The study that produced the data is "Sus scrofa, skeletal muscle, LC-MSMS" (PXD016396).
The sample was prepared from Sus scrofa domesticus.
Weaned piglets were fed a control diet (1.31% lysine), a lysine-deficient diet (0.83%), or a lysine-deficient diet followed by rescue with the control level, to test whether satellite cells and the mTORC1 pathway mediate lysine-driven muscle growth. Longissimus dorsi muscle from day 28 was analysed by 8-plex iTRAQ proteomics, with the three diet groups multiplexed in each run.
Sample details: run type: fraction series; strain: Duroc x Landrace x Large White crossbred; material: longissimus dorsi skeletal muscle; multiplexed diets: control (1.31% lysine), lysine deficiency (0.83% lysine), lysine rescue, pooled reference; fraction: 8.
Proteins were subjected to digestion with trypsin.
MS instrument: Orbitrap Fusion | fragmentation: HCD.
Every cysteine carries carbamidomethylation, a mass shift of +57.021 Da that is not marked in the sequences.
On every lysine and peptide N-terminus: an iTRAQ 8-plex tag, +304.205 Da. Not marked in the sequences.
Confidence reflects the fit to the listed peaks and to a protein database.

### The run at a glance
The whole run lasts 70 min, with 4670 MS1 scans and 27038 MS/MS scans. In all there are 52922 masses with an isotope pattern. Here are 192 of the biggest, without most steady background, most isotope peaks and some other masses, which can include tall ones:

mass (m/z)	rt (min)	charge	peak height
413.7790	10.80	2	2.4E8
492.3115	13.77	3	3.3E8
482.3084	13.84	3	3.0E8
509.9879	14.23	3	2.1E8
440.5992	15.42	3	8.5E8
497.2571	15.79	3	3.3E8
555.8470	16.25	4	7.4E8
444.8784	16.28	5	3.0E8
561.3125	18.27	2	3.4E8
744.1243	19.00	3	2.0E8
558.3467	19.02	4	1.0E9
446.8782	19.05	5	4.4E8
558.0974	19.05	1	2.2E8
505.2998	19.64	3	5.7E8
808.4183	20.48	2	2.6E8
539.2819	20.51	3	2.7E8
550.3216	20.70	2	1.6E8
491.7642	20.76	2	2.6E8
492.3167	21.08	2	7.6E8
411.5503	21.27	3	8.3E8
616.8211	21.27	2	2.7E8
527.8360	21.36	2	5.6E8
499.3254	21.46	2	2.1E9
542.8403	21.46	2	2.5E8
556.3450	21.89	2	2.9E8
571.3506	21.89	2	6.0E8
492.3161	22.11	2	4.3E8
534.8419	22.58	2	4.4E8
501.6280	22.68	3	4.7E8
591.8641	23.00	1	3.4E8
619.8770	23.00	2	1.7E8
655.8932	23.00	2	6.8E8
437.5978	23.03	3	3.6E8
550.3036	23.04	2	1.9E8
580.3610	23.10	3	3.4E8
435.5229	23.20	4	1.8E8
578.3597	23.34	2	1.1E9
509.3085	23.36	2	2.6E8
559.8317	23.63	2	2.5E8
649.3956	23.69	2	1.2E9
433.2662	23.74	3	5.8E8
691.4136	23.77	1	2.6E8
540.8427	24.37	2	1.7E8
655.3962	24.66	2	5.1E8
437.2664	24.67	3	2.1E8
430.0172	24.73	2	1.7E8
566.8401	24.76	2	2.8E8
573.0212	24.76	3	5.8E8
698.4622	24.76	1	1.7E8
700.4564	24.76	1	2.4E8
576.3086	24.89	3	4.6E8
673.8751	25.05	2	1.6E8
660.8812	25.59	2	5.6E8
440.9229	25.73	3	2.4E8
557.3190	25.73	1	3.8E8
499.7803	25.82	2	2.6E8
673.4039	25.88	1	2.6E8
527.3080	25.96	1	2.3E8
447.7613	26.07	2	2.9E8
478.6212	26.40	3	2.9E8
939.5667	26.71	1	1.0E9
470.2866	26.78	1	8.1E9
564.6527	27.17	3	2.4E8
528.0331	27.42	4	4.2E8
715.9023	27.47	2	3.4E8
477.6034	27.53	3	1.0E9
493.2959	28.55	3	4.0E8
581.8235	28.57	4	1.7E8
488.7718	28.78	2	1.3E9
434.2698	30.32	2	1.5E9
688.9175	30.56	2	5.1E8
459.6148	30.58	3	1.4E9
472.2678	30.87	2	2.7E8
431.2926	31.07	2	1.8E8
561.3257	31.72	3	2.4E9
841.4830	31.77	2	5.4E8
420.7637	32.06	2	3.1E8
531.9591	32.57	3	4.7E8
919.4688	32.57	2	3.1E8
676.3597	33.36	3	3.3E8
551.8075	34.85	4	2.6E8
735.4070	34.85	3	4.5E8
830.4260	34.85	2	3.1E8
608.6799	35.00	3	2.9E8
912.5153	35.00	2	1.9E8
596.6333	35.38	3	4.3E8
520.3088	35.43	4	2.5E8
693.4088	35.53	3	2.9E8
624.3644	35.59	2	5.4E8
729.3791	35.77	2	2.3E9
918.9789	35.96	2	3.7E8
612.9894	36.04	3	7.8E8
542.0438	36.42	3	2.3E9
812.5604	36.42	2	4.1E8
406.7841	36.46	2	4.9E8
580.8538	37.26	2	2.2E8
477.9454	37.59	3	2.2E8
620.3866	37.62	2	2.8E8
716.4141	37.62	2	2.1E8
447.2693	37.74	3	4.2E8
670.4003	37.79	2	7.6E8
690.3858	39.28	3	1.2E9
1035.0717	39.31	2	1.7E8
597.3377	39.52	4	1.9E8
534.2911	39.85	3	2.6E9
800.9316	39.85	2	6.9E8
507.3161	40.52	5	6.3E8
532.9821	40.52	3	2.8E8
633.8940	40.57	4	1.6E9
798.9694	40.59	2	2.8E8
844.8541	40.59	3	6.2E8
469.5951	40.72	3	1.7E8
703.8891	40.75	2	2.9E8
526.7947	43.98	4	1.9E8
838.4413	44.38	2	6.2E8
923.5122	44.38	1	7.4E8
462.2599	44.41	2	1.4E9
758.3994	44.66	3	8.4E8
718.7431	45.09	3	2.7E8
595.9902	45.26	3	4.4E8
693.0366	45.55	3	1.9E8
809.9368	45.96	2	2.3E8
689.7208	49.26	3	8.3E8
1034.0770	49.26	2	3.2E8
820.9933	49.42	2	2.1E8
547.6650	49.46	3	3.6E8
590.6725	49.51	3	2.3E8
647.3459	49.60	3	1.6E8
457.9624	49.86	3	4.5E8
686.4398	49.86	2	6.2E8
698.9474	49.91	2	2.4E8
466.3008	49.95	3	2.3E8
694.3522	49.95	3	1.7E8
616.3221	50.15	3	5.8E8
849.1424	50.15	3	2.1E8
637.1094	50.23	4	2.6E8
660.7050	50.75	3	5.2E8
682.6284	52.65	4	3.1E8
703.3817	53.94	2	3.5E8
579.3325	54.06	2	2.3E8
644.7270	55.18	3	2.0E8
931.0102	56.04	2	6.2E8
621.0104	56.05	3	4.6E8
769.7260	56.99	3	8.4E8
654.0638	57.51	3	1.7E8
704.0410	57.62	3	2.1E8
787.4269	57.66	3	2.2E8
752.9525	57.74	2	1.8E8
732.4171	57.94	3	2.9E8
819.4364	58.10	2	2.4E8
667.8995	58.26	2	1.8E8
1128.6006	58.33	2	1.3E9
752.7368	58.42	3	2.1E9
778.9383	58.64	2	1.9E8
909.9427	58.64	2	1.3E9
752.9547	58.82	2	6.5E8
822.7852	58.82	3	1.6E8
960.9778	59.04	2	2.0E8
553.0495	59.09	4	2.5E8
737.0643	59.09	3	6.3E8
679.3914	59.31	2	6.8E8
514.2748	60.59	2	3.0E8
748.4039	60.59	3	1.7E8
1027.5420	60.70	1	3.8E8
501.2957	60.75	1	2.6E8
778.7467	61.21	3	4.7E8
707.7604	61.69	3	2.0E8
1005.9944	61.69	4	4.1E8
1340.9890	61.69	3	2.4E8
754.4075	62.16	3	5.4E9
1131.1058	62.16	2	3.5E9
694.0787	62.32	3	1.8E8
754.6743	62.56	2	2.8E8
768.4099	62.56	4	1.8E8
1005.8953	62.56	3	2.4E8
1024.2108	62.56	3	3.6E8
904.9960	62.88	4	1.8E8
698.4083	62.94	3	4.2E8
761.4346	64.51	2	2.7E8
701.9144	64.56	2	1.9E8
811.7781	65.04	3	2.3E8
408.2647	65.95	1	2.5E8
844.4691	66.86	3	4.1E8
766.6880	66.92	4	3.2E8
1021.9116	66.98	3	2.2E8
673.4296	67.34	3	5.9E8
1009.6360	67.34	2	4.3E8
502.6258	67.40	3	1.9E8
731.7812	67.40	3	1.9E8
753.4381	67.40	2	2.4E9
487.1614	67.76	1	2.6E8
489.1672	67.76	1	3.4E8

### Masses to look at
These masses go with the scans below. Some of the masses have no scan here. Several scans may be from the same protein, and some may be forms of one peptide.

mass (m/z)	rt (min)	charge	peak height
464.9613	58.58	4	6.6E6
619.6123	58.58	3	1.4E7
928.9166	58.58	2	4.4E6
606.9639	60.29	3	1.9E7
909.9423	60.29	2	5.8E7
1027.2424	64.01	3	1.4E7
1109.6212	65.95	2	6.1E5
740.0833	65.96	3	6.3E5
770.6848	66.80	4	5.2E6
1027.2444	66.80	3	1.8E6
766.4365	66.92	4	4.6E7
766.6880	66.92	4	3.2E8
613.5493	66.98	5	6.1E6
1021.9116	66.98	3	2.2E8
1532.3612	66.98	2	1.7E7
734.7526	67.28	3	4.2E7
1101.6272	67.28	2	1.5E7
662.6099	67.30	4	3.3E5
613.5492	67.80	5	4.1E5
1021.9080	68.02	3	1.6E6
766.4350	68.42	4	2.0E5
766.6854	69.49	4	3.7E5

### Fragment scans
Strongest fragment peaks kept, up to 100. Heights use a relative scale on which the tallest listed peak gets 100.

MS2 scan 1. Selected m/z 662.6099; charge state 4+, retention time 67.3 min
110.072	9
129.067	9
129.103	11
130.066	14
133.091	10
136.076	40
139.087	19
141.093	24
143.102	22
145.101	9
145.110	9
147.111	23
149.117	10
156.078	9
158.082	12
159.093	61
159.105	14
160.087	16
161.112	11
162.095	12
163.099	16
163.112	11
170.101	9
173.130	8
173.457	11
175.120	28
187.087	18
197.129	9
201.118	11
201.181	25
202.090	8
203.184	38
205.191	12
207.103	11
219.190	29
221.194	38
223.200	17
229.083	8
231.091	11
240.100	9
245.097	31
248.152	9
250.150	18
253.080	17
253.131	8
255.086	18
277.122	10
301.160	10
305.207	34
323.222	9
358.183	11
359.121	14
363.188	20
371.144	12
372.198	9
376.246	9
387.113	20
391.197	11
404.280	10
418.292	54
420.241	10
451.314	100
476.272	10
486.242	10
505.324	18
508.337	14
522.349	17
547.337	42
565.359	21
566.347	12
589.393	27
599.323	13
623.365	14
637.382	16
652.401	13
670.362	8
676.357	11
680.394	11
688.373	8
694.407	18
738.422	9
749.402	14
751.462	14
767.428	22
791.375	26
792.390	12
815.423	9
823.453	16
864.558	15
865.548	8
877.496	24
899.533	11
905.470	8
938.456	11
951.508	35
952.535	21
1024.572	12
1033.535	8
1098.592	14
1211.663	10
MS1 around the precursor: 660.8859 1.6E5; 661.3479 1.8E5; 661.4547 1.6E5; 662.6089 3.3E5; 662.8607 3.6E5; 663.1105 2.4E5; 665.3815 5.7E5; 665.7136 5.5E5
Proposed sequence: IEFEQFLPM[Oxidation]LQAISN[Deamidated]NK
Est. probability: 70%
Runners-up: IEFEQFLPM[Oxidation]LQAISNN[Deamidated]K [25%]; IEFEQFLP[Oxidation]MLQAISN[Deamidated]NK [5%]
Positional isomers that this scan does not fully resolve.
Annotated peaks, taking the likeliest candidate: y1 at 451.314, y2 at 565.359, y3 at 680.394, y4 at 767.428, y6++ at 476.272, y9++ at 670.362, b1 at 418.292, b2 at 547.337, b3 at 694.407, b4 at 823.453, b5 at 951.508, b6 at 1098.592, b7 at 1211.663, y4-H2O at 749.402

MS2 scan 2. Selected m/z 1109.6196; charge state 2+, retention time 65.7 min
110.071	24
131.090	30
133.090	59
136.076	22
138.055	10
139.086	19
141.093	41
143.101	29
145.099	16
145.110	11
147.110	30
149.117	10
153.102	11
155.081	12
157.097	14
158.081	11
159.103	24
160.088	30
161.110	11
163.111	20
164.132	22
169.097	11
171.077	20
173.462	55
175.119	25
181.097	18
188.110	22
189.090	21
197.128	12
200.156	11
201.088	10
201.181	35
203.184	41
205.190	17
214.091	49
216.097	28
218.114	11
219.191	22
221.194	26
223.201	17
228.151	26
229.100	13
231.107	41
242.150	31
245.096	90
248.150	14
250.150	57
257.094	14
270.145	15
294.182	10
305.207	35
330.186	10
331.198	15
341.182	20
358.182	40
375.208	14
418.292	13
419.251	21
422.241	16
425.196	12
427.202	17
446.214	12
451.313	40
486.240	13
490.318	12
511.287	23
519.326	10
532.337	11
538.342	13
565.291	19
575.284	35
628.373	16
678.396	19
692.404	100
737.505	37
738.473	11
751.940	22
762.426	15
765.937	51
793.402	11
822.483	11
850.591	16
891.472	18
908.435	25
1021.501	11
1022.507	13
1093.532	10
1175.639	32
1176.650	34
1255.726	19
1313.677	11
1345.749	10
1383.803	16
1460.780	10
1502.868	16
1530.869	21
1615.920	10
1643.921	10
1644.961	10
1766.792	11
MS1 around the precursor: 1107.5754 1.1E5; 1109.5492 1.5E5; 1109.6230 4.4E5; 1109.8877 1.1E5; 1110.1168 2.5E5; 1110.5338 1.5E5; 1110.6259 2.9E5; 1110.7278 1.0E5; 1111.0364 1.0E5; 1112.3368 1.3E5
Proposed sequence: KIEFEQFLPM[Oxidation]LQA
Est. probability: 90%
Runners-up: KIEFEQFLP[Oxidation]MLQA [10%]
Positional isomers that this scan does not fully resolve.
Annotated peaks, taking the likeliest candidate: y2 at 218.114, y3 at 331.198, y5 at 575.284, b1 at 737.505, b2 at 850.591, b5 at 1255.726, b6 at 1383.803, b6++ at 692.404, b7 at 1530.869, b7++ at 765.937, b8 at 1643.921, b8++ at 822.483, y2-NH3 at 201.088, y5-CH4SO at 511.287, a7 at 1502.868

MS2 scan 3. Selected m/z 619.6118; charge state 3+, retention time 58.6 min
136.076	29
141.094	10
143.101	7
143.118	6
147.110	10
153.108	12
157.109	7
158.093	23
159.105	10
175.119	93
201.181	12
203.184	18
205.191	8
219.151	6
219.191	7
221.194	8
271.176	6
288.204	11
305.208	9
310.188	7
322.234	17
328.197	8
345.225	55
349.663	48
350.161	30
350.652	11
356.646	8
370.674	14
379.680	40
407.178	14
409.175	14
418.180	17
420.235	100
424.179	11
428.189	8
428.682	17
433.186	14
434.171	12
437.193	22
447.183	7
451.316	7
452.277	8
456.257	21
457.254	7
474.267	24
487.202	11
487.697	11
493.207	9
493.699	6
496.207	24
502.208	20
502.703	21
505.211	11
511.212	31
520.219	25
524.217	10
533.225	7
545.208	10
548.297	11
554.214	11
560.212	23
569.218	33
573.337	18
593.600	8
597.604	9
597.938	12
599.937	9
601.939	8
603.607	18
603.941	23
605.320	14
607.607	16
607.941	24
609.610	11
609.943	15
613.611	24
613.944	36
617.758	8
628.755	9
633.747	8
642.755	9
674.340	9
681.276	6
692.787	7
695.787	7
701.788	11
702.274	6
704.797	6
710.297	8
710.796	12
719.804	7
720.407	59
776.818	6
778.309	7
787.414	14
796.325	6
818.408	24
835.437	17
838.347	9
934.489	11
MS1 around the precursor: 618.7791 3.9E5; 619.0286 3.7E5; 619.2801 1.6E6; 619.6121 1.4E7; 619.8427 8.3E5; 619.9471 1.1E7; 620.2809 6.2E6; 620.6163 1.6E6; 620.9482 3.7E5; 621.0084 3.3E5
Proposed sequence: DQGSYEDFVEGLR with a calcium ion in place of two protons (+37.947 Da); the site is not settled
Est. probability: 90%
Runners-up: n/a
Annotated peaks: y1 at 175.119, y2 at 288.204, y3 at 345.225, y4 at 474.267, y5 at 573.337, y6 at 720.407, y7++ at 437.193, y10+++ at 418.180, b2 at 548.297, b3 at 605.320, y1-H2O at 157.109, y1-NH3 at 158.093, y2-NH3 at 271.176, y3-NH3 at 328.197, y4-H2O at 456.257, y7-H2O++ at 428.189, y7-NH3++ at 428.682, y10-H2O++ at 617.758, y12-H2O++ at 710.297, y12-NH3++ at 710.796, b4-H2O at 674.340, parent-H2O+++ at 613.611, parent-NH3+++ at 613.944, imm(Y) at 136.076

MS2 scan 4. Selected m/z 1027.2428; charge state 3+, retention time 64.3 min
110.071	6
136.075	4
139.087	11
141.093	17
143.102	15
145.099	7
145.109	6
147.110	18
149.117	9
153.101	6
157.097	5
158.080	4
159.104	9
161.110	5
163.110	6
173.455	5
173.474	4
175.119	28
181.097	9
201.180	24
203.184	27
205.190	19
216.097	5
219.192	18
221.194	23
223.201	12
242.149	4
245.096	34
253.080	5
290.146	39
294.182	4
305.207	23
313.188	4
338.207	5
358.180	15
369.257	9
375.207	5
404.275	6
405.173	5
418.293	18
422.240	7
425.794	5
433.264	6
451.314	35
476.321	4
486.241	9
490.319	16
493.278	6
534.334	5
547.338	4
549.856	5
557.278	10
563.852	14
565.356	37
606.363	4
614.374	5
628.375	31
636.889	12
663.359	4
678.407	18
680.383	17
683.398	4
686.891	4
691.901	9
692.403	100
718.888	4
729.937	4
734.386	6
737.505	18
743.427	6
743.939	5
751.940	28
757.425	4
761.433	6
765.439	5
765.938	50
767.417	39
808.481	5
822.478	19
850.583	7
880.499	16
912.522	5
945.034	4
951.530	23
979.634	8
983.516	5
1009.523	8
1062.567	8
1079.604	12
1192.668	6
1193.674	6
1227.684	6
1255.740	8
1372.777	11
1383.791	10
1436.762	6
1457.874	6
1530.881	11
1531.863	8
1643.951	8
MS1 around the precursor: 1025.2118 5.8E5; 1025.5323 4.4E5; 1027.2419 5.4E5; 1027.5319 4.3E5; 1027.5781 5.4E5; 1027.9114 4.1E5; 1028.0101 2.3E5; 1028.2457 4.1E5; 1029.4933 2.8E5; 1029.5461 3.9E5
Compared with scan 2, this peptide measures about 861.48 Da heavier. The peaks in common include that scan's b2, b5, b6, b6++, b7, b7++, b8 and b8++. Shifted by that mass: that scan's y2 to 1079.604 (y7 here), y3 to 1192.668 (y8 here), y5 to 1436.762 (y10 here).
Proposed sequence: KIEFEQFLPM[Oxidation]LQAISN[Deamidated]NK
Est. probability: 80%
Runners-up: KIEFEQFLP[Oxidation]MLQAISN[Deamidated]NK [20%]
Positional isomers that this scan does not fully resolve.
Annotated peaks, taking the likeliest candidate: y1 at 451.314, y2 at 565.356, y3 at 680.383, y4 at 767.417, y5 at 880.499, y6 at 951.530, y7 at 1079.604, y8 at 1192.668, y10 at 1436.762, y10++ at 718.888, b1 at 737.505, b1++ at 369.257, b2 at 850.583, b2++ at 425.794, b3 at 979.634, b3++ at 490.319, b4++ at 563.852, b5 at 1255.740, b5++ at 628.375, b6 at 1383.791, b6++ at 692.403, b7 at 1530.881, b7++ at 765.938, b8 at 1643.951, b8++ at 822.478, y3-NH3 at 663.359, y4-H2O++ at 375.207, y7-NH3 at 1062.567, b6-H2O++ at 683.398, b7-NH3++ at 757.425, int. LQ at 242.149, int. PM[Oxidation] at 245.096, int. FEQ at 405.173, y8 isotope at 1193.674

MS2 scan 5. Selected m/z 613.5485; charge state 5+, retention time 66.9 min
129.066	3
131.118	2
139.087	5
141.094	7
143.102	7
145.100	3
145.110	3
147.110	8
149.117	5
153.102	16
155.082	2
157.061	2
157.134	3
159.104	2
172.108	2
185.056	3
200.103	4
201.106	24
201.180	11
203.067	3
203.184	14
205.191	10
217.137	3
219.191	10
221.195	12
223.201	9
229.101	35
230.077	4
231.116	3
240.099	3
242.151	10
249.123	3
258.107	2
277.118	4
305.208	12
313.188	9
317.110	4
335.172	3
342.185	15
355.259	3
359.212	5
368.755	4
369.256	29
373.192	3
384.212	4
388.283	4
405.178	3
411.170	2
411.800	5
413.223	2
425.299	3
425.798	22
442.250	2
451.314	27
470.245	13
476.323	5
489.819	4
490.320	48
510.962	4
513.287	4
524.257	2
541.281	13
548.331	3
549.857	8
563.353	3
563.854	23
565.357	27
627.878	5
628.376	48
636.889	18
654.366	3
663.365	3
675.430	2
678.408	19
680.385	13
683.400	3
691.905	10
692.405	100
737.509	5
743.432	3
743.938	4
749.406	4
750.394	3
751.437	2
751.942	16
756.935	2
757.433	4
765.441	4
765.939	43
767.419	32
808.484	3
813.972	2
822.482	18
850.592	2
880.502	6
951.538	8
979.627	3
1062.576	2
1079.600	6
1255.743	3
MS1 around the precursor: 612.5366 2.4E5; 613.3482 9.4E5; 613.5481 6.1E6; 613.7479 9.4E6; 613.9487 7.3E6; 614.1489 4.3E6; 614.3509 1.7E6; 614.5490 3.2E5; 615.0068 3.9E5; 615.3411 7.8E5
Compared with scan 2, the neutral mass is about 845.48 Da heavier. The peaks in common include that scan's b1, b2, b5, b6++, b7++ and b8++.
Proposed sequence: KIEFEQFLPMLQAISN[Deamidated]NK
Est. probability: 98%
Runners-up: n/a
Annotated peaks: y1 at 451.314, y2 at 565.357, y3 at 680.385, y4 at 767.419, y4++ at 384.212, y5 at 880.502, y6 at 951.538, y7 at 1079.600, b1 at 737.509, b1++ at 369.256, b2 at 850.592, b2++ at 425.798, b3 at 979.627, b3++ at 490.320, b4++ at 563.854, b5 at 1255.743, b5++ at 628.376, b6++ at 692.405, b7++ at 765.939, b8++ at 822.482, y2-NH3 at 548.331, y3-NH3 at 663.365, y4-H2O at 749.406, y4-NH3 at 750.394, y7-NH3 at 1062.576, b6-H2O++ at 683.400, b7-H2O++ at 756.935, b7-NH3++ at 757.433, b8-NH3++ at 813.972, int. QA-CO at 172.108, int. SN[Deamidated]-H2O at 185.056, int. QA at 200.103, int. PM-CO at 201.106, int. SN[Deamidated] at 203.067, int. PM at 229.101, int. N[Deamidated]N at 230.077, int. EQ-H2O at 240.099, int. LQ at 242.151, int. EF-CO at 249.123, int. EQ at 258.107, int. EF at 277.118, int. LQA at 313.188, int. SN[Deamidated]N at 317.110, int. LPM at 342.185, int. MLQ at 373.192, int. FEQ at 405.178, int. PMLQ at 470.245, int. PMLQA at 541.281

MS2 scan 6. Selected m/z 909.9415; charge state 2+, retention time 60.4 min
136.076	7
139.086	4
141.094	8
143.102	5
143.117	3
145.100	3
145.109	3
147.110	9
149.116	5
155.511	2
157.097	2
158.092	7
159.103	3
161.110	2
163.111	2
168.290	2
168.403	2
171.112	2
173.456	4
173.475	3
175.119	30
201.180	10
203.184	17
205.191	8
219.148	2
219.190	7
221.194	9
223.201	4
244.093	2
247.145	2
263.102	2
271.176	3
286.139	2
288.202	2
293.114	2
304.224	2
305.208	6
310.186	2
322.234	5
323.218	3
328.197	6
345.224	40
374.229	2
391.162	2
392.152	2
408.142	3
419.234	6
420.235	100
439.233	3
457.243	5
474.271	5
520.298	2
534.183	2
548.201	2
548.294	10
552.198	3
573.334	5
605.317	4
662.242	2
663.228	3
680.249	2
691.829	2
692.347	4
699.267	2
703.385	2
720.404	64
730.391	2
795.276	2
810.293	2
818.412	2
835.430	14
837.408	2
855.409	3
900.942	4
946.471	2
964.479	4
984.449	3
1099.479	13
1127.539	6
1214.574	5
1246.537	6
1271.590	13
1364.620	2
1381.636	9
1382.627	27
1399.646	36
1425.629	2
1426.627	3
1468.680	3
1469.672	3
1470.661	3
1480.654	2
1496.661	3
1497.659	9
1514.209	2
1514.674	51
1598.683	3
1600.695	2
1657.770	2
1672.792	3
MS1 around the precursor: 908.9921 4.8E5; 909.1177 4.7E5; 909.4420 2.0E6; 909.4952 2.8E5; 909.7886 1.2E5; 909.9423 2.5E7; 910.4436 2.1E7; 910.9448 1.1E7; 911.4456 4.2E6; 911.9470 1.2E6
Against scan 3, this peptide measures about 37.95 Da lighter. The peaks in common include that scan's b2, b3, y1, y2, y3, y4, y5 and y6.
Proposed sequence: DQGSYEDFVEGLR
Est. probability: 99%
Runners-up: n/a
Annotated peaks: y1 at 175.119, y2 at 288.202, y3 at 345.224, y4 at 474.271, y5 at 573.334, y6 at 720.404, y7 at 835.430, y8 at 964.479, y9 at 1127.539, y10 at 1214.574, y11 at 1271.590, y12 at 1399.646, b1 at 420.235, b2 at 548.294, b3 at 605.317, b4 at 692.347, b5 at 855.409, b6 at 984.449, b7 at 1099.479, b8 at 1246.537, y1-NH3 at 158.092, y2-NH3 at 271.176, y3-NH3 at 328.197, y4-NH3 at 457.243, y6-NH3 at 703.385, y7-NH3 at 818.412, y8-H2O at 946.471, y12-H2O at 1381.636, y12-NH3 at 1382.627, b5-H2O at 837.408, b11-NH3 at 1514.674, a2 at 520.298, parent-H2O++ at 900.942, int. GL-CO at 143.117, int. GL at 171.112, int. FV-CO at 219.148, int. FV at 247.145, int. DF at 263.102, int. VEG at 286.139, int. YE at 293.114, int. YED at 408.142, imm(Y) at 136.076

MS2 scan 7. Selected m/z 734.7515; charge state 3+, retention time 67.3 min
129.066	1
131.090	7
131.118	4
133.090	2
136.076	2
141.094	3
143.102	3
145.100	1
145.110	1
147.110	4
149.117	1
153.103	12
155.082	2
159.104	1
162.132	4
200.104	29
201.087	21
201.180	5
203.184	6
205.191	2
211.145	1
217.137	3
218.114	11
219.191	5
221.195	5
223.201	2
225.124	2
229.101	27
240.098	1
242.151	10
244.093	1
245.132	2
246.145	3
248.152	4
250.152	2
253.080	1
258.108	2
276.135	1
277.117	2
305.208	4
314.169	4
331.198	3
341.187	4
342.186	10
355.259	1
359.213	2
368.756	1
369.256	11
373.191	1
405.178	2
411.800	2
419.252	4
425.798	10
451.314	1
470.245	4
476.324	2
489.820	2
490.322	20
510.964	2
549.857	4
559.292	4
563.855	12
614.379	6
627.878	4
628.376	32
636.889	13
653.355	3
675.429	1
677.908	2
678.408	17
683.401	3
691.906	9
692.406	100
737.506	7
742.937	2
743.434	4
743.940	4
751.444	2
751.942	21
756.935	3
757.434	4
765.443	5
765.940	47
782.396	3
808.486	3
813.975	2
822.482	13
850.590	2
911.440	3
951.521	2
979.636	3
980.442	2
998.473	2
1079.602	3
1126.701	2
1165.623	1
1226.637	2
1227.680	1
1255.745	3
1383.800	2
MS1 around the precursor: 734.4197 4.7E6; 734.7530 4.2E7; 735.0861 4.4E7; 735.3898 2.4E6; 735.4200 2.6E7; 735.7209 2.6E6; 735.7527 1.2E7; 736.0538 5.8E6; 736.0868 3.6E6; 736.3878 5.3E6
Compared with scan 2, this peptide measures about 15.99 Da lighter. The peaks in common include that scan's b2, b5, b6, b6++, b7++, b8++, y2 and y3. Shifted by that mass: that scan's y5 to 559.292.
Proposed sequence: KIEFEQFLPMLQA
Est. probability: 99%
Runners-up: n/a
Annotated peaks: y2 at 218.114, y3 at 331.198, y5 at 559.292, b1 at 737.506, b1++ at 369.256, b2 at 850.590, b2++ at 425.798, b3 at 979.636, b3++ at 490.322, b4 at 1126.701, b4++ at 563.855, b5 at 1255.745, b5++ at 628.376, b6 at 1383.800, b6++ at 692.406, b7++ at 765.940, b8++ at 822.482, y2-H2O at 200.104, y2-NH3 at 201.087, y3-NH3 at 314.169, b6-H2O++ at 683.401, b7-H2O++ at 756.935, b7-NH3++ at 757.434, b8-NH3++ at 813.975, int. LP at 211.145, int. ML-CO at 217.137, int. PM at 229.101, int. EQ-H2O at 240.098, int. LQ at 242.151, int. ML at 245.132, int. EQ at 258.108, int. QF at 276.135, int. EF at 277.117, int. LPM at 342.186, int. MLQ at 373.191, int. FEQ at 405.178

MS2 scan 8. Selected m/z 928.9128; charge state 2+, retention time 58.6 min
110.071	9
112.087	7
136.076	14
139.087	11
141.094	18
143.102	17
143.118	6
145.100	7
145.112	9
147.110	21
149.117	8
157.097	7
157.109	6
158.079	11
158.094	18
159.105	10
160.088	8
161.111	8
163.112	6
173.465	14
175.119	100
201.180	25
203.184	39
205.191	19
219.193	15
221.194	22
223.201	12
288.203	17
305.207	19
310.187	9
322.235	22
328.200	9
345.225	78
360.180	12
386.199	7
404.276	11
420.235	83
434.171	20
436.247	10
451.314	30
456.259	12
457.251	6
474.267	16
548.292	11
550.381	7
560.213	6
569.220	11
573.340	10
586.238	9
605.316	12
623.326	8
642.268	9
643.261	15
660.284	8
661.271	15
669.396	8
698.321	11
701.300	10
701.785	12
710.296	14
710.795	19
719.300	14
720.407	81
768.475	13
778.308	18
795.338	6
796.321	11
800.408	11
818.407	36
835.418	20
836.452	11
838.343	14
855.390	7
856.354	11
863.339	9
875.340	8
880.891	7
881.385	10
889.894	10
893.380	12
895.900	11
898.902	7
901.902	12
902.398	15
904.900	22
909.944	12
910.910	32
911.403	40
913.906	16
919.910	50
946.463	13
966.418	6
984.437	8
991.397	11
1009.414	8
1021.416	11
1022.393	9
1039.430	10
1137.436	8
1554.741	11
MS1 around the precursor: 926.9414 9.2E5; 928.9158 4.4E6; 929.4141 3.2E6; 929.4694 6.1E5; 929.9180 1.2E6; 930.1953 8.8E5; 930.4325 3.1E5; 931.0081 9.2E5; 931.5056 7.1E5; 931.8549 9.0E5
Same neutral mass as scan 3, at another charge and at about the same time. A modification may sit on another residue here, which would move the fragments between the two sites. Shared peaks include that scan's b2, b3, y1, y2, y3, y4, y5 and y6.
Proposed sequence: DQGSYEDFVEGLR with a calcium ion in place of two protons (+37.947 Da) (unlocalised)
Est. probability: 90%
Runners-up: n/a
Annotated peaks: y1 at 175.119, y2 at 288.203, y3 at 345.225, y4 at 474.267, y5 at 573.340, y6 at 720.407, y7 at 835.418, y12++ at 719.300, b1 at 420.235, b2 at 548.292, b3 at 605.316, b6 at 1022.393, b7 at 1137.436, y1-H2O at 157.109, y1-NH3 at 158.094, y3-NH3 at 328.200, y4-H2O at 456.259, y7-NH3 at 818.407, y12-H2O++ at 710.296, y12-NH3++ at 710.795, parent-H2O++ at 919.910, imm(R-NH3) at 112.087, imm(Y) at 136.076

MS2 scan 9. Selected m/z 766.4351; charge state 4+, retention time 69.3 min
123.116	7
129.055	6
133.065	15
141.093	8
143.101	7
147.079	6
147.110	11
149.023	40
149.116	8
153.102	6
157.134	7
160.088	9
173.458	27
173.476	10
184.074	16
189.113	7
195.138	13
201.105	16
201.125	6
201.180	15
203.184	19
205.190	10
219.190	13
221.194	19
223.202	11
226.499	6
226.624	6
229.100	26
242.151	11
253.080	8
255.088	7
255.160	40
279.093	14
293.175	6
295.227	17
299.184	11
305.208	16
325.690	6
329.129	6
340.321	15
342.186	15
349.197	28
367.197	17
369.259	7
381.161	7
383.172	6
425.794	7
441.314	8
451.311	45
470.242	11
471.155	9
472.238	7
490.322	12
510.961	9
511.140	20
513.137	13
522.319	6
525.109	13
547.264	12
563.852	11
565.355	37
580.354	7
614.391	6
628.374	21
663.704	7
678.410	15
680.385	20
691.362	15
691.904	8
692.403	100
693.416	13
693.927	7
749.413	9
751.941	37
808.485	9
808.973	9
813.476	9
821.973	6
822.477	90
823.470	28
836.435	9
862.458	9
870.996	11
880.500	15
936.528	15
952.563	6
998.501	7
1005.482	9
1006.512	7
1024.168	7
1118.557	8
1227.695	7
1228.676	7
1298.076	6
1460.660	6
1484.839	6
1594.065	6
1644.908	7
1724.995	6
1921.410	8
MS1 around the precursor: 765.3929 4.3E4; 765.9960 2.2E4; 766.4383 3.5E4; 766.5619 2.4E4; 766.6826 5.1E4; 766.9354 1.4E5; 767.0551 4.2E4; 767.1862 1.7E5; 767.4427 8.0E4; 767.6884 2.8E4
Relative to scan 5, the neutral mass is about 0.99 Da lighter. Recurring here: scan 5's b2++, b3++, b4++, b5++, b6++, b8++, y1 and y2.
Proposed sequence: KIEFEQFLPMLQAISNNK
Est. probability: 99%
Runners-up: n/a
Annotated peaks: y1 at 451.311, y2 at 565.355, b1++ at 369.259, b2++ at 425.794, b3++ at 490.322, b4++ at 563.852, b5++ at 628.374, b6++ at 692.403, b8++ at 822.477, b9++ at 870.996, b10++ at 936.528, y4-NH3 at 749.413, b8-H2O++ at 813.476, int. PMLQ at 470.242, cleaved tag at 305.208

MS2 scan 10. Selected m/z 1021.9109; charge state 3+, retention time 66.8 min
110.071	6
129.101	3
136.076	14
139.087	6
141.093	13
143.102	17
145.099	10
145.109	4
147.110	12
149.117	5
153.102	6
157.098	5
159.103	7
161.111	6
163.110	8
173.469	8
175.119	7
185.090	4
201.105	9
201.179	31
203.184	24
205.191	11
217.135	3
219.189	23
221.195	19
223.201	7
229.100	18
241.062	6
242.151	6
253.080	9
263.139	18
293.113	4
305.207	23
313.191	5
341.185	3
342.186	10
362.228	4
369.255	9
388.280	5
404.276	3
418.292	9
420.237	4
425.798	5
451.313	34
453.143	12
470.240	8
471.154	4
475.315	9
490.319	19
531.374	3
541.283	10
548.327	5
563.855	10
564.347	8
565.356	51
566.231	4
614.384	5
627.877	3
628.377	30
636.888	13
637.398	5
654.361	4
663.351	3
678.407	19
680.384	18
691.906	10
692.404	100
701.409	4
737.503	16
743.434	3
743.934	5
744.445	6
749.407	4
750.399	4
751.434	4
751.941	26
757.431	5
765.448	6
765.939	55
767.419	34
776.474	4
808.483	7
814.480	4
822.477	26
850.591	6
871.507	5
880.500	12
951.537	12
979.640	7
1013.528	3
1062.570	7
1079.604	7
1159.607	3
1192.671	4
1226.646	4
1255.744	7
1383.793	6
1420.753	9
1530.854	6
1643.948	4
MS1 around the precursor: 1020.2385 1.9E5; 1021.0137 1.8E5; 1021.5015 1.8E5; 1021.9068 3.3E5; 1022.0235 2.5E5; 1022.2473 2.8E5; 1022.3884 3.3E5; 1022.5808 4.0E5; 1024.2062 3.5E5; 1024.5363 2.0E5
The same neutral mass as scan 5, at another charge and at about the same time. Recurring here: scan 5's b8++, y1, y2, y3, y4, y5, y6 and y7.
Proposed sequence: KIEFEQFLPMLQAISN[Deamidated]NK
Est. probability: 99%
Runners-up: n/a
Annotated peaks: y1 at 451.313, y2 at 565.356, y3 at 680.384, y4 at 767.419, y5 at 880.500, y6 at 951.537, y7 at 1079.604, y8 at 1192.671, y10 at 1420.753, b1 at 737.503, b1++ at 369.255, b2 at 850.591, b2++ at 425.798, b3 at 979.640, b3++ at 490.319, b4++ at 563.855, b5 at 1255.744, b5++ at 628.377, b6 at 1383.793, b6++ at 692.404, b7 at 1530.854, b7++ at 765.939, b8 at 1643.948, b8++ at 822.477, y2-NH3 at 548.327, y3-NH3 at 663.351, y4-H2O at 749.407, y4-NH3 at 750.399, y7-NH3 at 1062.570, b7-NH3++ at 757.431, int. PM-CO at 201.105, int. PM at 229.100, int. PMLQ at 470.240, int. PMLQAI at 654.361, cleaved tag at 305.207

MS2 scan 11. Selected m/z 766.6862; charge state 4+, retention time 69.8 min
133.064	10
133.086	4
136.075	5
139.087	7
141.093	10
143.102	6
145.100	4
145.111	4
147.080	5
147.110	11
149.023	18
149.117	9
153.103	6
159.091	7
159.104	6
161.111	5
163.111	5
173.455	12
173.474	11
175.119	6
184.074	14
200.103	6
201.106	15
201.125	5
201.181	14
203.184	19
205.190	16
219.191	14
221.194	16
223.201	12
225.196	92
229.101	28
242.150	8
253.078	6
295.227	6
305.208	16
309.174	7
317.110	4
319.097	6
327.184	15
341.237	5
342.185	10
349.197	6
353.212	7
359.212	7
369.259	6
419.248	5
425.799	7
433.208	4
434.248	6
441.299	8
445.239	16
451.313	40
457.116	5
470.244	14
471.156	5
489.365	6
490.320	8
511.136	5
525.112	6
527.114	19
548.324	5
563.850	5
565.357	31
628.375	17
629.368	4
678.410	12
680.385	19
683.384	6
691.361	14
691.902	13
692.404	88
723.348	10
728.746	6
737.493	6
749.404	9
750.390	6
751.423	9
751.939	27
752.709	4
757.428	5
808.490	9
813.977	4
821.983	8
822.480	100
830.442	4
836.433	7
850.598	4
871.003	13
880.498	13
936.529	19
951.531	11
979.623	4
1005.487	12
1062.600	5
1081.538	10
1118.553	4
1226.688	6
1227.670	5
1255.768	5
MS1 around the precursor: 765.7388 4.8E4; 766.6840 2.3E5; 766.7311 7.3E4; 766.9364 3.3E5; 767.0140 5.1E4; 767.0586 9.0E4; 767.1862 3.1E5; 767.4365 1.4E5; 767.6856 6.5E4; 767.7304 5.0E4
Same neutral mass as scan 10, at another charge, but 3 min later. The peaks in common include scan 10's b5++, b6++, b8++, y1, y2, y3, y5 and y6.
Proposed sequence: KIEFEQFLPMLQAISN[Deamidated]NK
Est. probability: 95%
Runners-up: n/a
Annotated peaks: y1 at 451.313, y2 at 565.357, y3 at 680.385, y5 at 880.498, y6 at 951.531, b1++ at 369.259, b2 at 850.598, b2++ at 425.799, b3 at 979.623, b3++ at 490.320, b4++ at 563.850, b5++ at 628.375, b6++ at 692.404, b8++ at 822.480, b9++ at 871.003, b10++ at 936.529, y2-NH3 at 548.324, y4-H2O at 749.404, y4-NH3 at 750.390, b7-NH3++ at 757.428, b8-NH3++ at 813.977, int. LPM at 342.185

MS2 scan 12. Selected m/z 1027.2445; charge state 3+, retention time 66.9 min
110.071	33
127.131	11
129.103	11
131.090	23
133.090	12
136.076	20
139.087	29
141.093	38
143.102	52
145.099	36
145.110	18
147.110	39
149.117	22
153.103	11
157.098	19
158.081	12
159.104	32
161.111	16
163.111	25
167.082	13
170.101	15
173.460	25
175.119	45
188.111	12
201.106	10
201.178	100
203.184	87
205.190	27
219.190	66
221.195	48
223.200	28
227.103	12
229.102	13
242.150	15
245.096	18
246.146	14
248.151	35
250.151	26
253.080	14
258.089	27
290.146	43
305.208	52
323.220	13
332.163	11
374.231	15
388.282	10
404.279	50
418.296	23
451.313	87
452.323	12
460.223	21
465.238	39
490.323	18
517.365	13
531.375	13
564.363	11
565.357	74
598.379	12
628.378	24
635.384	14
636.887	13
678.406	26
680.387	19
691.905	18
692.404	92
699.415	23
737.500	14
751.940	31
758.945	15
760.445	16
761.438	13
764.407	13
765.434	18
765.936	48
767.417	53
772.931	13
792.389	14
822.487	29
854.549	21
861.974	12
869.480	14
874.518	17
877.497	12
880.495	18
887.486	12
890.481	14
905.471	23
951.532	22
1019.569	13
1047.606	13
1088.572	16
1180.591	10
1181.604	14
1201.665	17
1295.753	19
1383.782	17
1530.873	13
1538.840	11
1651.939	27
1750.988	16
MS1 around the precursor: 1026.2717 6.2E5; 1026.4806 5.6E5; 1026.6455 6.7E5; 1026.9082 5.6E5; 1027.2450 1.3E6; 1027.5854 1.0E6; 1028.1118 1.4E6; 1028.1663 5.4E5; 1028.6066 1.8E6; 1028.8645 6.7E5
Compared with scan 11, the neutral mass is about 16.00 Da heavier. Recurring here: that scan's b5++, b6++, b8++, y1, y2, y3, y5 and y6.
Proposed sequence: KIEFEQFLPM[Oxidation]LQAISN[Deamidated]NK
Est. probability: 85%
Runners-up: KIEFEQFLP[Oxidation]MLQAISN[Deamidated]NK [10%]
Positional isomers that this scan does not fully resolve.
Annotated peaks, taking the likeliest candidate: y1 at 451.313, y2 at 565.357, y3 at 680.387, y4 at 767.417, y5 at 880.495, y6 at 951.532, b1 at 737.500, b3++ at 490.323, b5++ at 628.378, b6 at 1383.782, b6++ at 692.404, b7 at 1530.873, b7++ at 765.936, b8++ at 822.487, cleaved tag at 305.208

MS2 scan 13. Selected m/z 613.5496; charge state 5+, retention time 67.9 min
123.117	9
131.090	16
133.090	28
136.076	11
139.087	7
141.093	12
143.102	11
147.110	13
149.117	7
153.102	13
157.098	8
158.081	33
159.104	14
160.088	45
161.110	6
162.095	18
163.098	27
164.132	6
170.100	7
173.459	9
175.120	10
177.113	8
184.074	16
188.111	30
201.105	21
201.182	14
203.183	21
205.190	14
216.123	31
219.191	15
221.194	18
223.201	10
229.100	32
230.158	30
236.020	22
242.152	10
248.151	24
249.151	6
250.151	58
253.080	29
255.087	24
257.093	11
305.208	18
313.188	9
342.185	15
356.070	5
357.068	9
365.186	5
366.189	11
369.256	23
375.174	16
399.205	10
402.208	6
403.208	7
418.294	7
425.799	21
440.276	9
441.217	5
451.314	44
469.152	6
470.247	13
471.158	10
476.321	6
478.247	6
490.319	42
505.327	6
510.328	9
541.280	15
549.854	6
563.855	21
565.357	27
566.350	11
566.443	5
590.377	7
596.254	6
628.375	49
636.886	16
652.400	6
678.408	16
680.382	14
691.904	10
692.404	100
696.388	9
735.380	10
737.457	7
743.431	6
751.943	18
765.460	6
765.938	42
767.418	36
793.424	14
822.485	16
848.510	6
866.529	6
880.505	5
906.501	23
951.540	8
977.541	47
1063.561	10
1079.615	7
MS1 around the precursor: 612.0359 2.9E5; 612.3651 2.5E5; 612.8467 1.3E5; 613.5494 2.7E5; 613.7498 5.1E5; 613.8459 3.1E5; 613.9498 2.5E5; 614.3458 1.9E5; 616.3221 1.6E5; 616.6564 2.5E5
The same neutral mass as scan 10, at another charge. Shared peaks include that scan's b8++, y1, y2, y3, y4, y5, y6 and y7.
Proposed sequence: KIEFEQFLPMLQAISN[Deamidated]NK
Est. probability: 80%
Runners-up: KIEFEQFLPMLQAISNN[Deamidated]K [20%]
Positional isomers that this scan does not fully resolve.
Annotated peaks, taking the likeliest candidate: y1 at 451.314, y2 at 565.357, y3 at 680.382, y4 at 767.418, y5 at 880.505, y6 at 951.540, y7 at 1079.615, b1++ at 369.256, b2++ at 425.799, b3++ at 490.319, b4++ at 563.855, b5++ at 628.375, b6++ at 692.404, b7++ at 765.938, b8++ at 822.485, int. LPM at 342.185, int. PMLQA at 541.280, cleaved tag at 305.208

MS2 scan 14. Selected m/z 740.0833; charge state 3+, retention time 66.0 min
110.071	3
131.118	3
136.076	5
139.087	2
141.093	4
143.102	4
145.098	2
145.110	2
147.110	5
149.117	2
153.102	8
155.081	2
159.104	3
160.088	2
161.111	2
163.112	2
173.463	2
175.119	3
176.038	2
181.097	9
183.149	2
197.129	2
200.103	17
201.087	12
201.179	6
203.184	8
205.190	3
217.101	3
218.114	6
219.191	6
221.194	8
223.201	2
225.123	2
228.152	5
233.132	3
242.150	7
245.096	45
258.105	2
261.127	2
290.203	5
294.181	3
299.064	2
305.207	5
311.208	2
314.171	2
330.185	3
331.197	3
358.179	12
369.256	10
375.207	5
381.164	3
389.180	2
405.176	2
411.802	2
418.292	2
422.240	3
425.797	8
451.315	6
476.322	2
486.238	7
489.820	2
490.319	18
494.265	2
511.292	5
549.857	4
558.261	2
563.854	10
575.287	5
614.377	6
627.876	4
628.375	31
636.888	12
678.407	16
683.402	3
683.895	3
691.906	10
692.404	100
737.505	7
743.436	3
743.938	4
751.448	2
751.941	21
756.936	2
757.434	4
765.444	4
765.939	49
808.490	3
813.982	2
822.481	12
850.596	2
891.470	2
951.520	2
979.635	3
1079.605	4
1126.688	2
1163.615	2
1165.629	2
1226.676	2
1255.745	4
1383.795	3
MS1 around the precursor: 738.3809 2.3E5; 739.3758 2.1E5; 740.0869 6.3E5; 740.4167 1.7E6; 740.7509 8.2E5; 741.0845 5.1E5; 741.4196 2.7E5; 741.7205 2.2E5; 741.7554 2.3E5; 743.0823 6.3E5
Same neutral mass as scan 2, at another charge and at about the same time. A modification may sit on another residue here, which would move the fragments between the two sites. Shared peaks include that scan's b5, b6, b6++, b7++, b8++, y2, y3 and y5.
Proposed sequence: KIEFEQFLP[Oxidation]MLQA
Est. probability: 55%
Runners-up: KIEFEQFLPM[Oxidation]LQA [45%]
Positional isomers that this scan does not fully resolve.
Annotated peaks, taking the likeliest candidate: y2 at 218.114, y3 at 331.197, y5 at 575.287, b1 at 737.505, b1++ at 369.256, b2 at 850.596, b2++ at 425.797, b3 at 979.635, b3++ at 490.319, b4 at 1126.688, b4++ at 563.854, b5 at 1255.745, b5++ at 628.375, b6 at 1383.795, b6++ at 692.404, b7++ at 765.939, b8++ at 822.481, y2-H2O at 200.103, y2-NH3 at 201.087, y3-NH3 at 314.171, y5-NH3 at 558.261, b6-H2O++ at 683.402, b6-NH3++ at 683.895, b7-H2O++ at 756.936, b7-NH3++ at 757.434, b8-NH3++ at 813.982, int. P[Oxidation]M-CO at 217.101, int. LQ at 242.150, int. P[Oxidation]M at 245.096, int. EQ at 258.105, int. LP[Oxidation]M at 358.179, int. FEQ at 405.176, int. P[Oxidation]MLQ at 486.238

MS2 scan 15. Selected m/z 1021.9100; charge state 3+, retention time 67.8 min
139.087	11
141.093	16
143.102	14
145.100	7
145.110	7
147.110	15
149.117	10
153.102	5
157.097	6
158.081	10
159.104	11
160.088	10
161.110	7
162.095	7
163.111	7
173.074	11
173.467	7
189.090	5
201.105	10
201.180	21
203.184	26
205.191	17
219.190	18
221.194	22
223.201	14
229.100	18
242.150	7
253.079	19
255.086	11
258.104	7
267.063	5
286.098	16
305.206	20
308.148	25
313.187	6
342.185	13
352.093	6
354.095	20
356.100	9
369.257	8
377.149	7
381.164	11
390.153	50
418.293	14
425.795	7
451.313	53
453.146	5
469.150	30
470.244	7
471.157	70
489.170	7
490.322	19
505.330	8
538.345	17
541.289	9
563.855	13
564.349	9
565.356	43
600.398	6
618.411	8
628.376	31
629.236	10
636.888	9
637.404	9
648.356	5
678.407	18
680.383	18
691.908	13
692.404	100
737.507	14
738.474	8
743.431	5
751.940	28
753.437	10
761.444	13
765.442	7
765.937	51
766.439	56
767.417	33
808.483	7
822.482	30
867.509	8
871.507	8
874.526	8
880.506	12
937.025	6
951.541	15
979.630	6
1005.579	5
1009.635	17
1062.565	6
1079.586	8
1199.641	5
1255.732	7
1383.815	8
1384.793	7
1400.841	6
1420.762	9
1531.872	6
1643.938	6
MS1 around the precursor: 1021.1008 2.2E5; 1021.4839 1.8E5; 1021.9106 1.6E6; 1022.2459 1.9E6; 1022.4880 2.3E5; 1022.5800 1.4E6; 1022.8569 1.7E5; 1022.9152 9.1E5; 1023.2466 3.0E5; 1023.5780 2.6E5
Same neutral mass as scan 5, at another charge. Recurring here: scan 5's b8++, y1, y2, y3, y4, y5, y6 and y7.
Proposed sequence: KIEFEQFLPMLQAISN[Deamidated]NK
Est. probability: 98%
Runners-up: n/a
Annotated peaks: y1 at 451.313, y2 at 565.356, y3 at 680.383, y4 at 767.417, y5 at 880.506, y6 at 951.541, y7 at 1079.586, y10 at 1420.762, b1 at 737.507, b1++ at 369.257, b2++ at 425.795, b3 at 979.630, b3++ at 490.322, b4++ at 563.855, b5 at 1255.732, b5++ at 628.376, b6 at 1383.815, b6++ at 692.404, b7++ at 765.937, b8 at 1643.938, b8++ at 822.482, y7-NH3 at 1062.565, int. LQA at 313.187, b7++ isotope at 766.439

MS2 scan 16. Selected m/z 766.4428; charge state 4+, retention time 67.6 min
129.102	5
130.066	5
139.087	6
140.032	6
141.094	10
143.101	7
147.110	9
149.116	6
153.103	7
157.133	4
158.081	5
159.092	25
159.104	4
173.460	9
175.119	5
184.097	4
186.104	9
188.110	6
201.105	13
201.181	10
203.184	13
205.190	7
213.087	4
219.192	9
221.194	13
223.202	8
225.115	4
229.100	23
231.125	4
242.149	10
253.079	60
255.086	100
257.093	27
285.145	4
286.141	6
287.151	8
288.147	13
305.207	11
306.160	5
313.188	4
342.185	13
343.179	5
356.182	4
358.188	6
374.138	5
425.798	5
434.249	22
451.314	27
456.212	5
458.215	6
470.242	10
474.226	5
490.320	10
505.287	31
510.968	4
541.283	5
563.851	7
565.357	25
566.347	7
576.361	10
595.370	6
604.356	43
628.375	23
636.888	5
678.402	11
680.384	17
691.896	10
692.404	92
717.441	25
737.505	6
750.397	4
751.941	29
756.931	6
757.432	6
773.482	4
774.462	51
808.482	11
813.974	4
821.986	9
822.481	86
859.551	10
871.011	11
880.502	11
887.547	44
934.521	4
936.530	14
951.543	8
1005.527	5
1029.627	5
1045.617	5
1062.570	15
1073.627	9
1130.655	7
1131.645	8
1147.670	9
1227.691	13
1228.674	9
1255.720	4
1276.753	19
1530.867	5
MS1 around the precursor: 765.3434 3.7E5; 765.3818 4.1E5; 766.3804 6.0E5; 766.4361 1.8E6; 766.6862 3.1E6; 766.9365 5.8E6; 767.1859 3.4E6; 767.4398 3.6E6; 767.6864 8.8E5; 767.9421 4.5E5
Same precursor as scan 9, but 2 min earlier. The peaks in common include scan 9's b4++, b5++, b6++, b8++, b9++, b10++, y1 and y2.
Proposed sequence: KIEFEQFLPMLQAISNNK
Est. probability: 99%
Runners-up: n/a
Annotated peaks: y1 at 451.314, y2 at 565.357, b1 at 737.505, b2++ at 425.798, b3++ at 490.320, b4++ at 563.851, b5++ at 628.375, b6++ at 692.404, b7 at 1530.867, b8++ at 822.481, b9++ at 871.011, b10++ at 936.530, b7-H2O++ at 756.931, b7-NH3++ at 757.432, b8-NH3++ at 813.974, int. LPM at 342.185, int. PMLQ at 470.242

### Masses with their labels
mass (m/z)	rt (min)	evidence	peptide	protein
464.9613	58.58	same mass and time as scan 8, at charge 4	DQGSYEDFVEGLR with a calcium ion in place of two protons (+37.947 Da) (unlocalised)	Myosin light chain 1/3, skeletal muscle isoform (A0A8D0QDI6)
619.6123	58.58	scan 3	DQGSYEDFVEGLR and a calcium ion in place of two protons (+37.947 Da), position not fixed by the fragments	Myosin light chain 1/3, skeletal muscle isoform (A0A8D0QDI6)
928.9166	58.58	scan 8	DQGSYEDFVEGLR + a calcium ion in place of two protons (+37.947 Da) (site open)	Myosin light chain 1/3, skeletal muscle isoform (A0A8D0QDI6)
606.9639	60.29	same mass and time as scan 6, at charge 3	DQGSYEDFVEGLR	Myosin light chain 1/3, skeletal muscle isoform (A0A8D0QDI6)
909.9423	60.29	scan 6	DQGSYEDFVEGLR	Myosin light chain 1/3, skeletal muscle isoform (A0A8D0QDI6)
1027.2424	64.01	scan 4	KIEFEQFLPM[Oxidation]LQAISN[Deamidated]NK (site uncertain)	Myosin light chain 1/3, skeletal muscle isoform (A0A8D0QDI6)
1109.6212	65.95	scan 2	KIEFEQFLPM[Oxidation]LQA (site uncertain)	Myosin light chain 1/3, skeletal muscle isoform (A0A8D0QDI6)
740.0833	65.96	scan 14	KIEFEQFLP[Oxidation]MLQA (site uncertain)	Myosin light chain 1/3, skeletal muscle isoform (A0A8D0QDI6)
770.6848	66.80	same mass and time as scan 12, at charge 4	KIEFEQFLPM[Oxidation]LQAISN[Deamidated]NK (site uncertain)	Myosin light chain 1/3, skeletal muscle isoform (A0A8D0QDI6)
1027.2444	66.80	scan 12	KIEFEQFLPM[Oxidation]LQAISN[Deamidated]NK (site uncertain)	Myosin light chain 1/3, skeletal muscle isoform (A0A8D0QDI6)
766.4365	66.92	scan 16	KIEFEQFLPMLQAISNNK	Myosin light chain 1/3, skeletal muscle isoform (A0A8D0QDI6)
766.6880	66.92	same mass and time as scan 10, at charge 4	KIEFEQFLPMLQAISN[Deamidated]NK	Myosin light chain 1/3, skeletal muscle isoform (A0A8D0QDI6)
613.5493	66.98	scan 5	KIEFEQFLPMLQAISN[Deamidated]NK	Myosin light chain 1/3, skeletal muscle isoform (A0A8D0QDI6)
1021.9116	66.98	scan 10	KIEFEQFLPMLQAISN[Deamidated]NK	Myosin light chain 1/3, skeletal muscle isoform (A0A8D0QDI6)
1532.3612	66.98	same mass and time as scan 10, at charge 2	KIEFEQFLPMLQAISN[Deamidated]NK	Myosin light chain 1/3, skeletal muscle isoform (A0A8D0QDI6)
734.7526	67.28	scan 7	KIEFEQFLPMLQA	Myosin light chain 1/3, skeletal muscle isoform (A0A8D0QDI6)
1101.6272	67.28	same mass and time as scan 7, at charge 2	KIEFEQFLPMLQA	Myosin light chain 1/3, skeletal muscle isoform (A0A8D0QDI6)
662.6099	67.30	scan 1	IEFEQFLPM[Oxidation]LQAISN[Deamidated]NK (site uncertain)	Myosin light chain 1/3, skeletal muscle isoform (A0A8D0QDI6)
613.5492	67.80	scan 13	KIEFEQFLPMLQAISN[Deamidated]NK (site uncertain)	Myosin light chain 1/3, skeletal muscle isoform (A0A8D0QDI6)
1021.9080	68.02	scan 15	KIEFEQFLPMLQAISN[Deamidated]NK	Myosin light chain 1/3, skeletal muscle isoform (A0A8D0QDI6)
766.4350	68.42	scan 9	KIEFEQFLPMLQAISNNK	Myosin light chain 1/3, skeletal muscle isoform (A0A8D0QDI6)
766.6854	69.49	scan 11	KIEFEQFLPMLQAISN[Deamidated]NK	Myosin light chain 1/3, skeletal muscle isoform (A0A8D0QDI6)

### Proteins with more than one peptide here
- Scans 1, 2, 3, 4, 5, 6, 7, 8, 9, 10, 11, 12, 13, 14, 15 and 16: 4 peptides of Myosin light chain 1/3, skeletal muscle isoform (A0A8D0QDI6). These scans cover residues 110-140 of its 197 residues.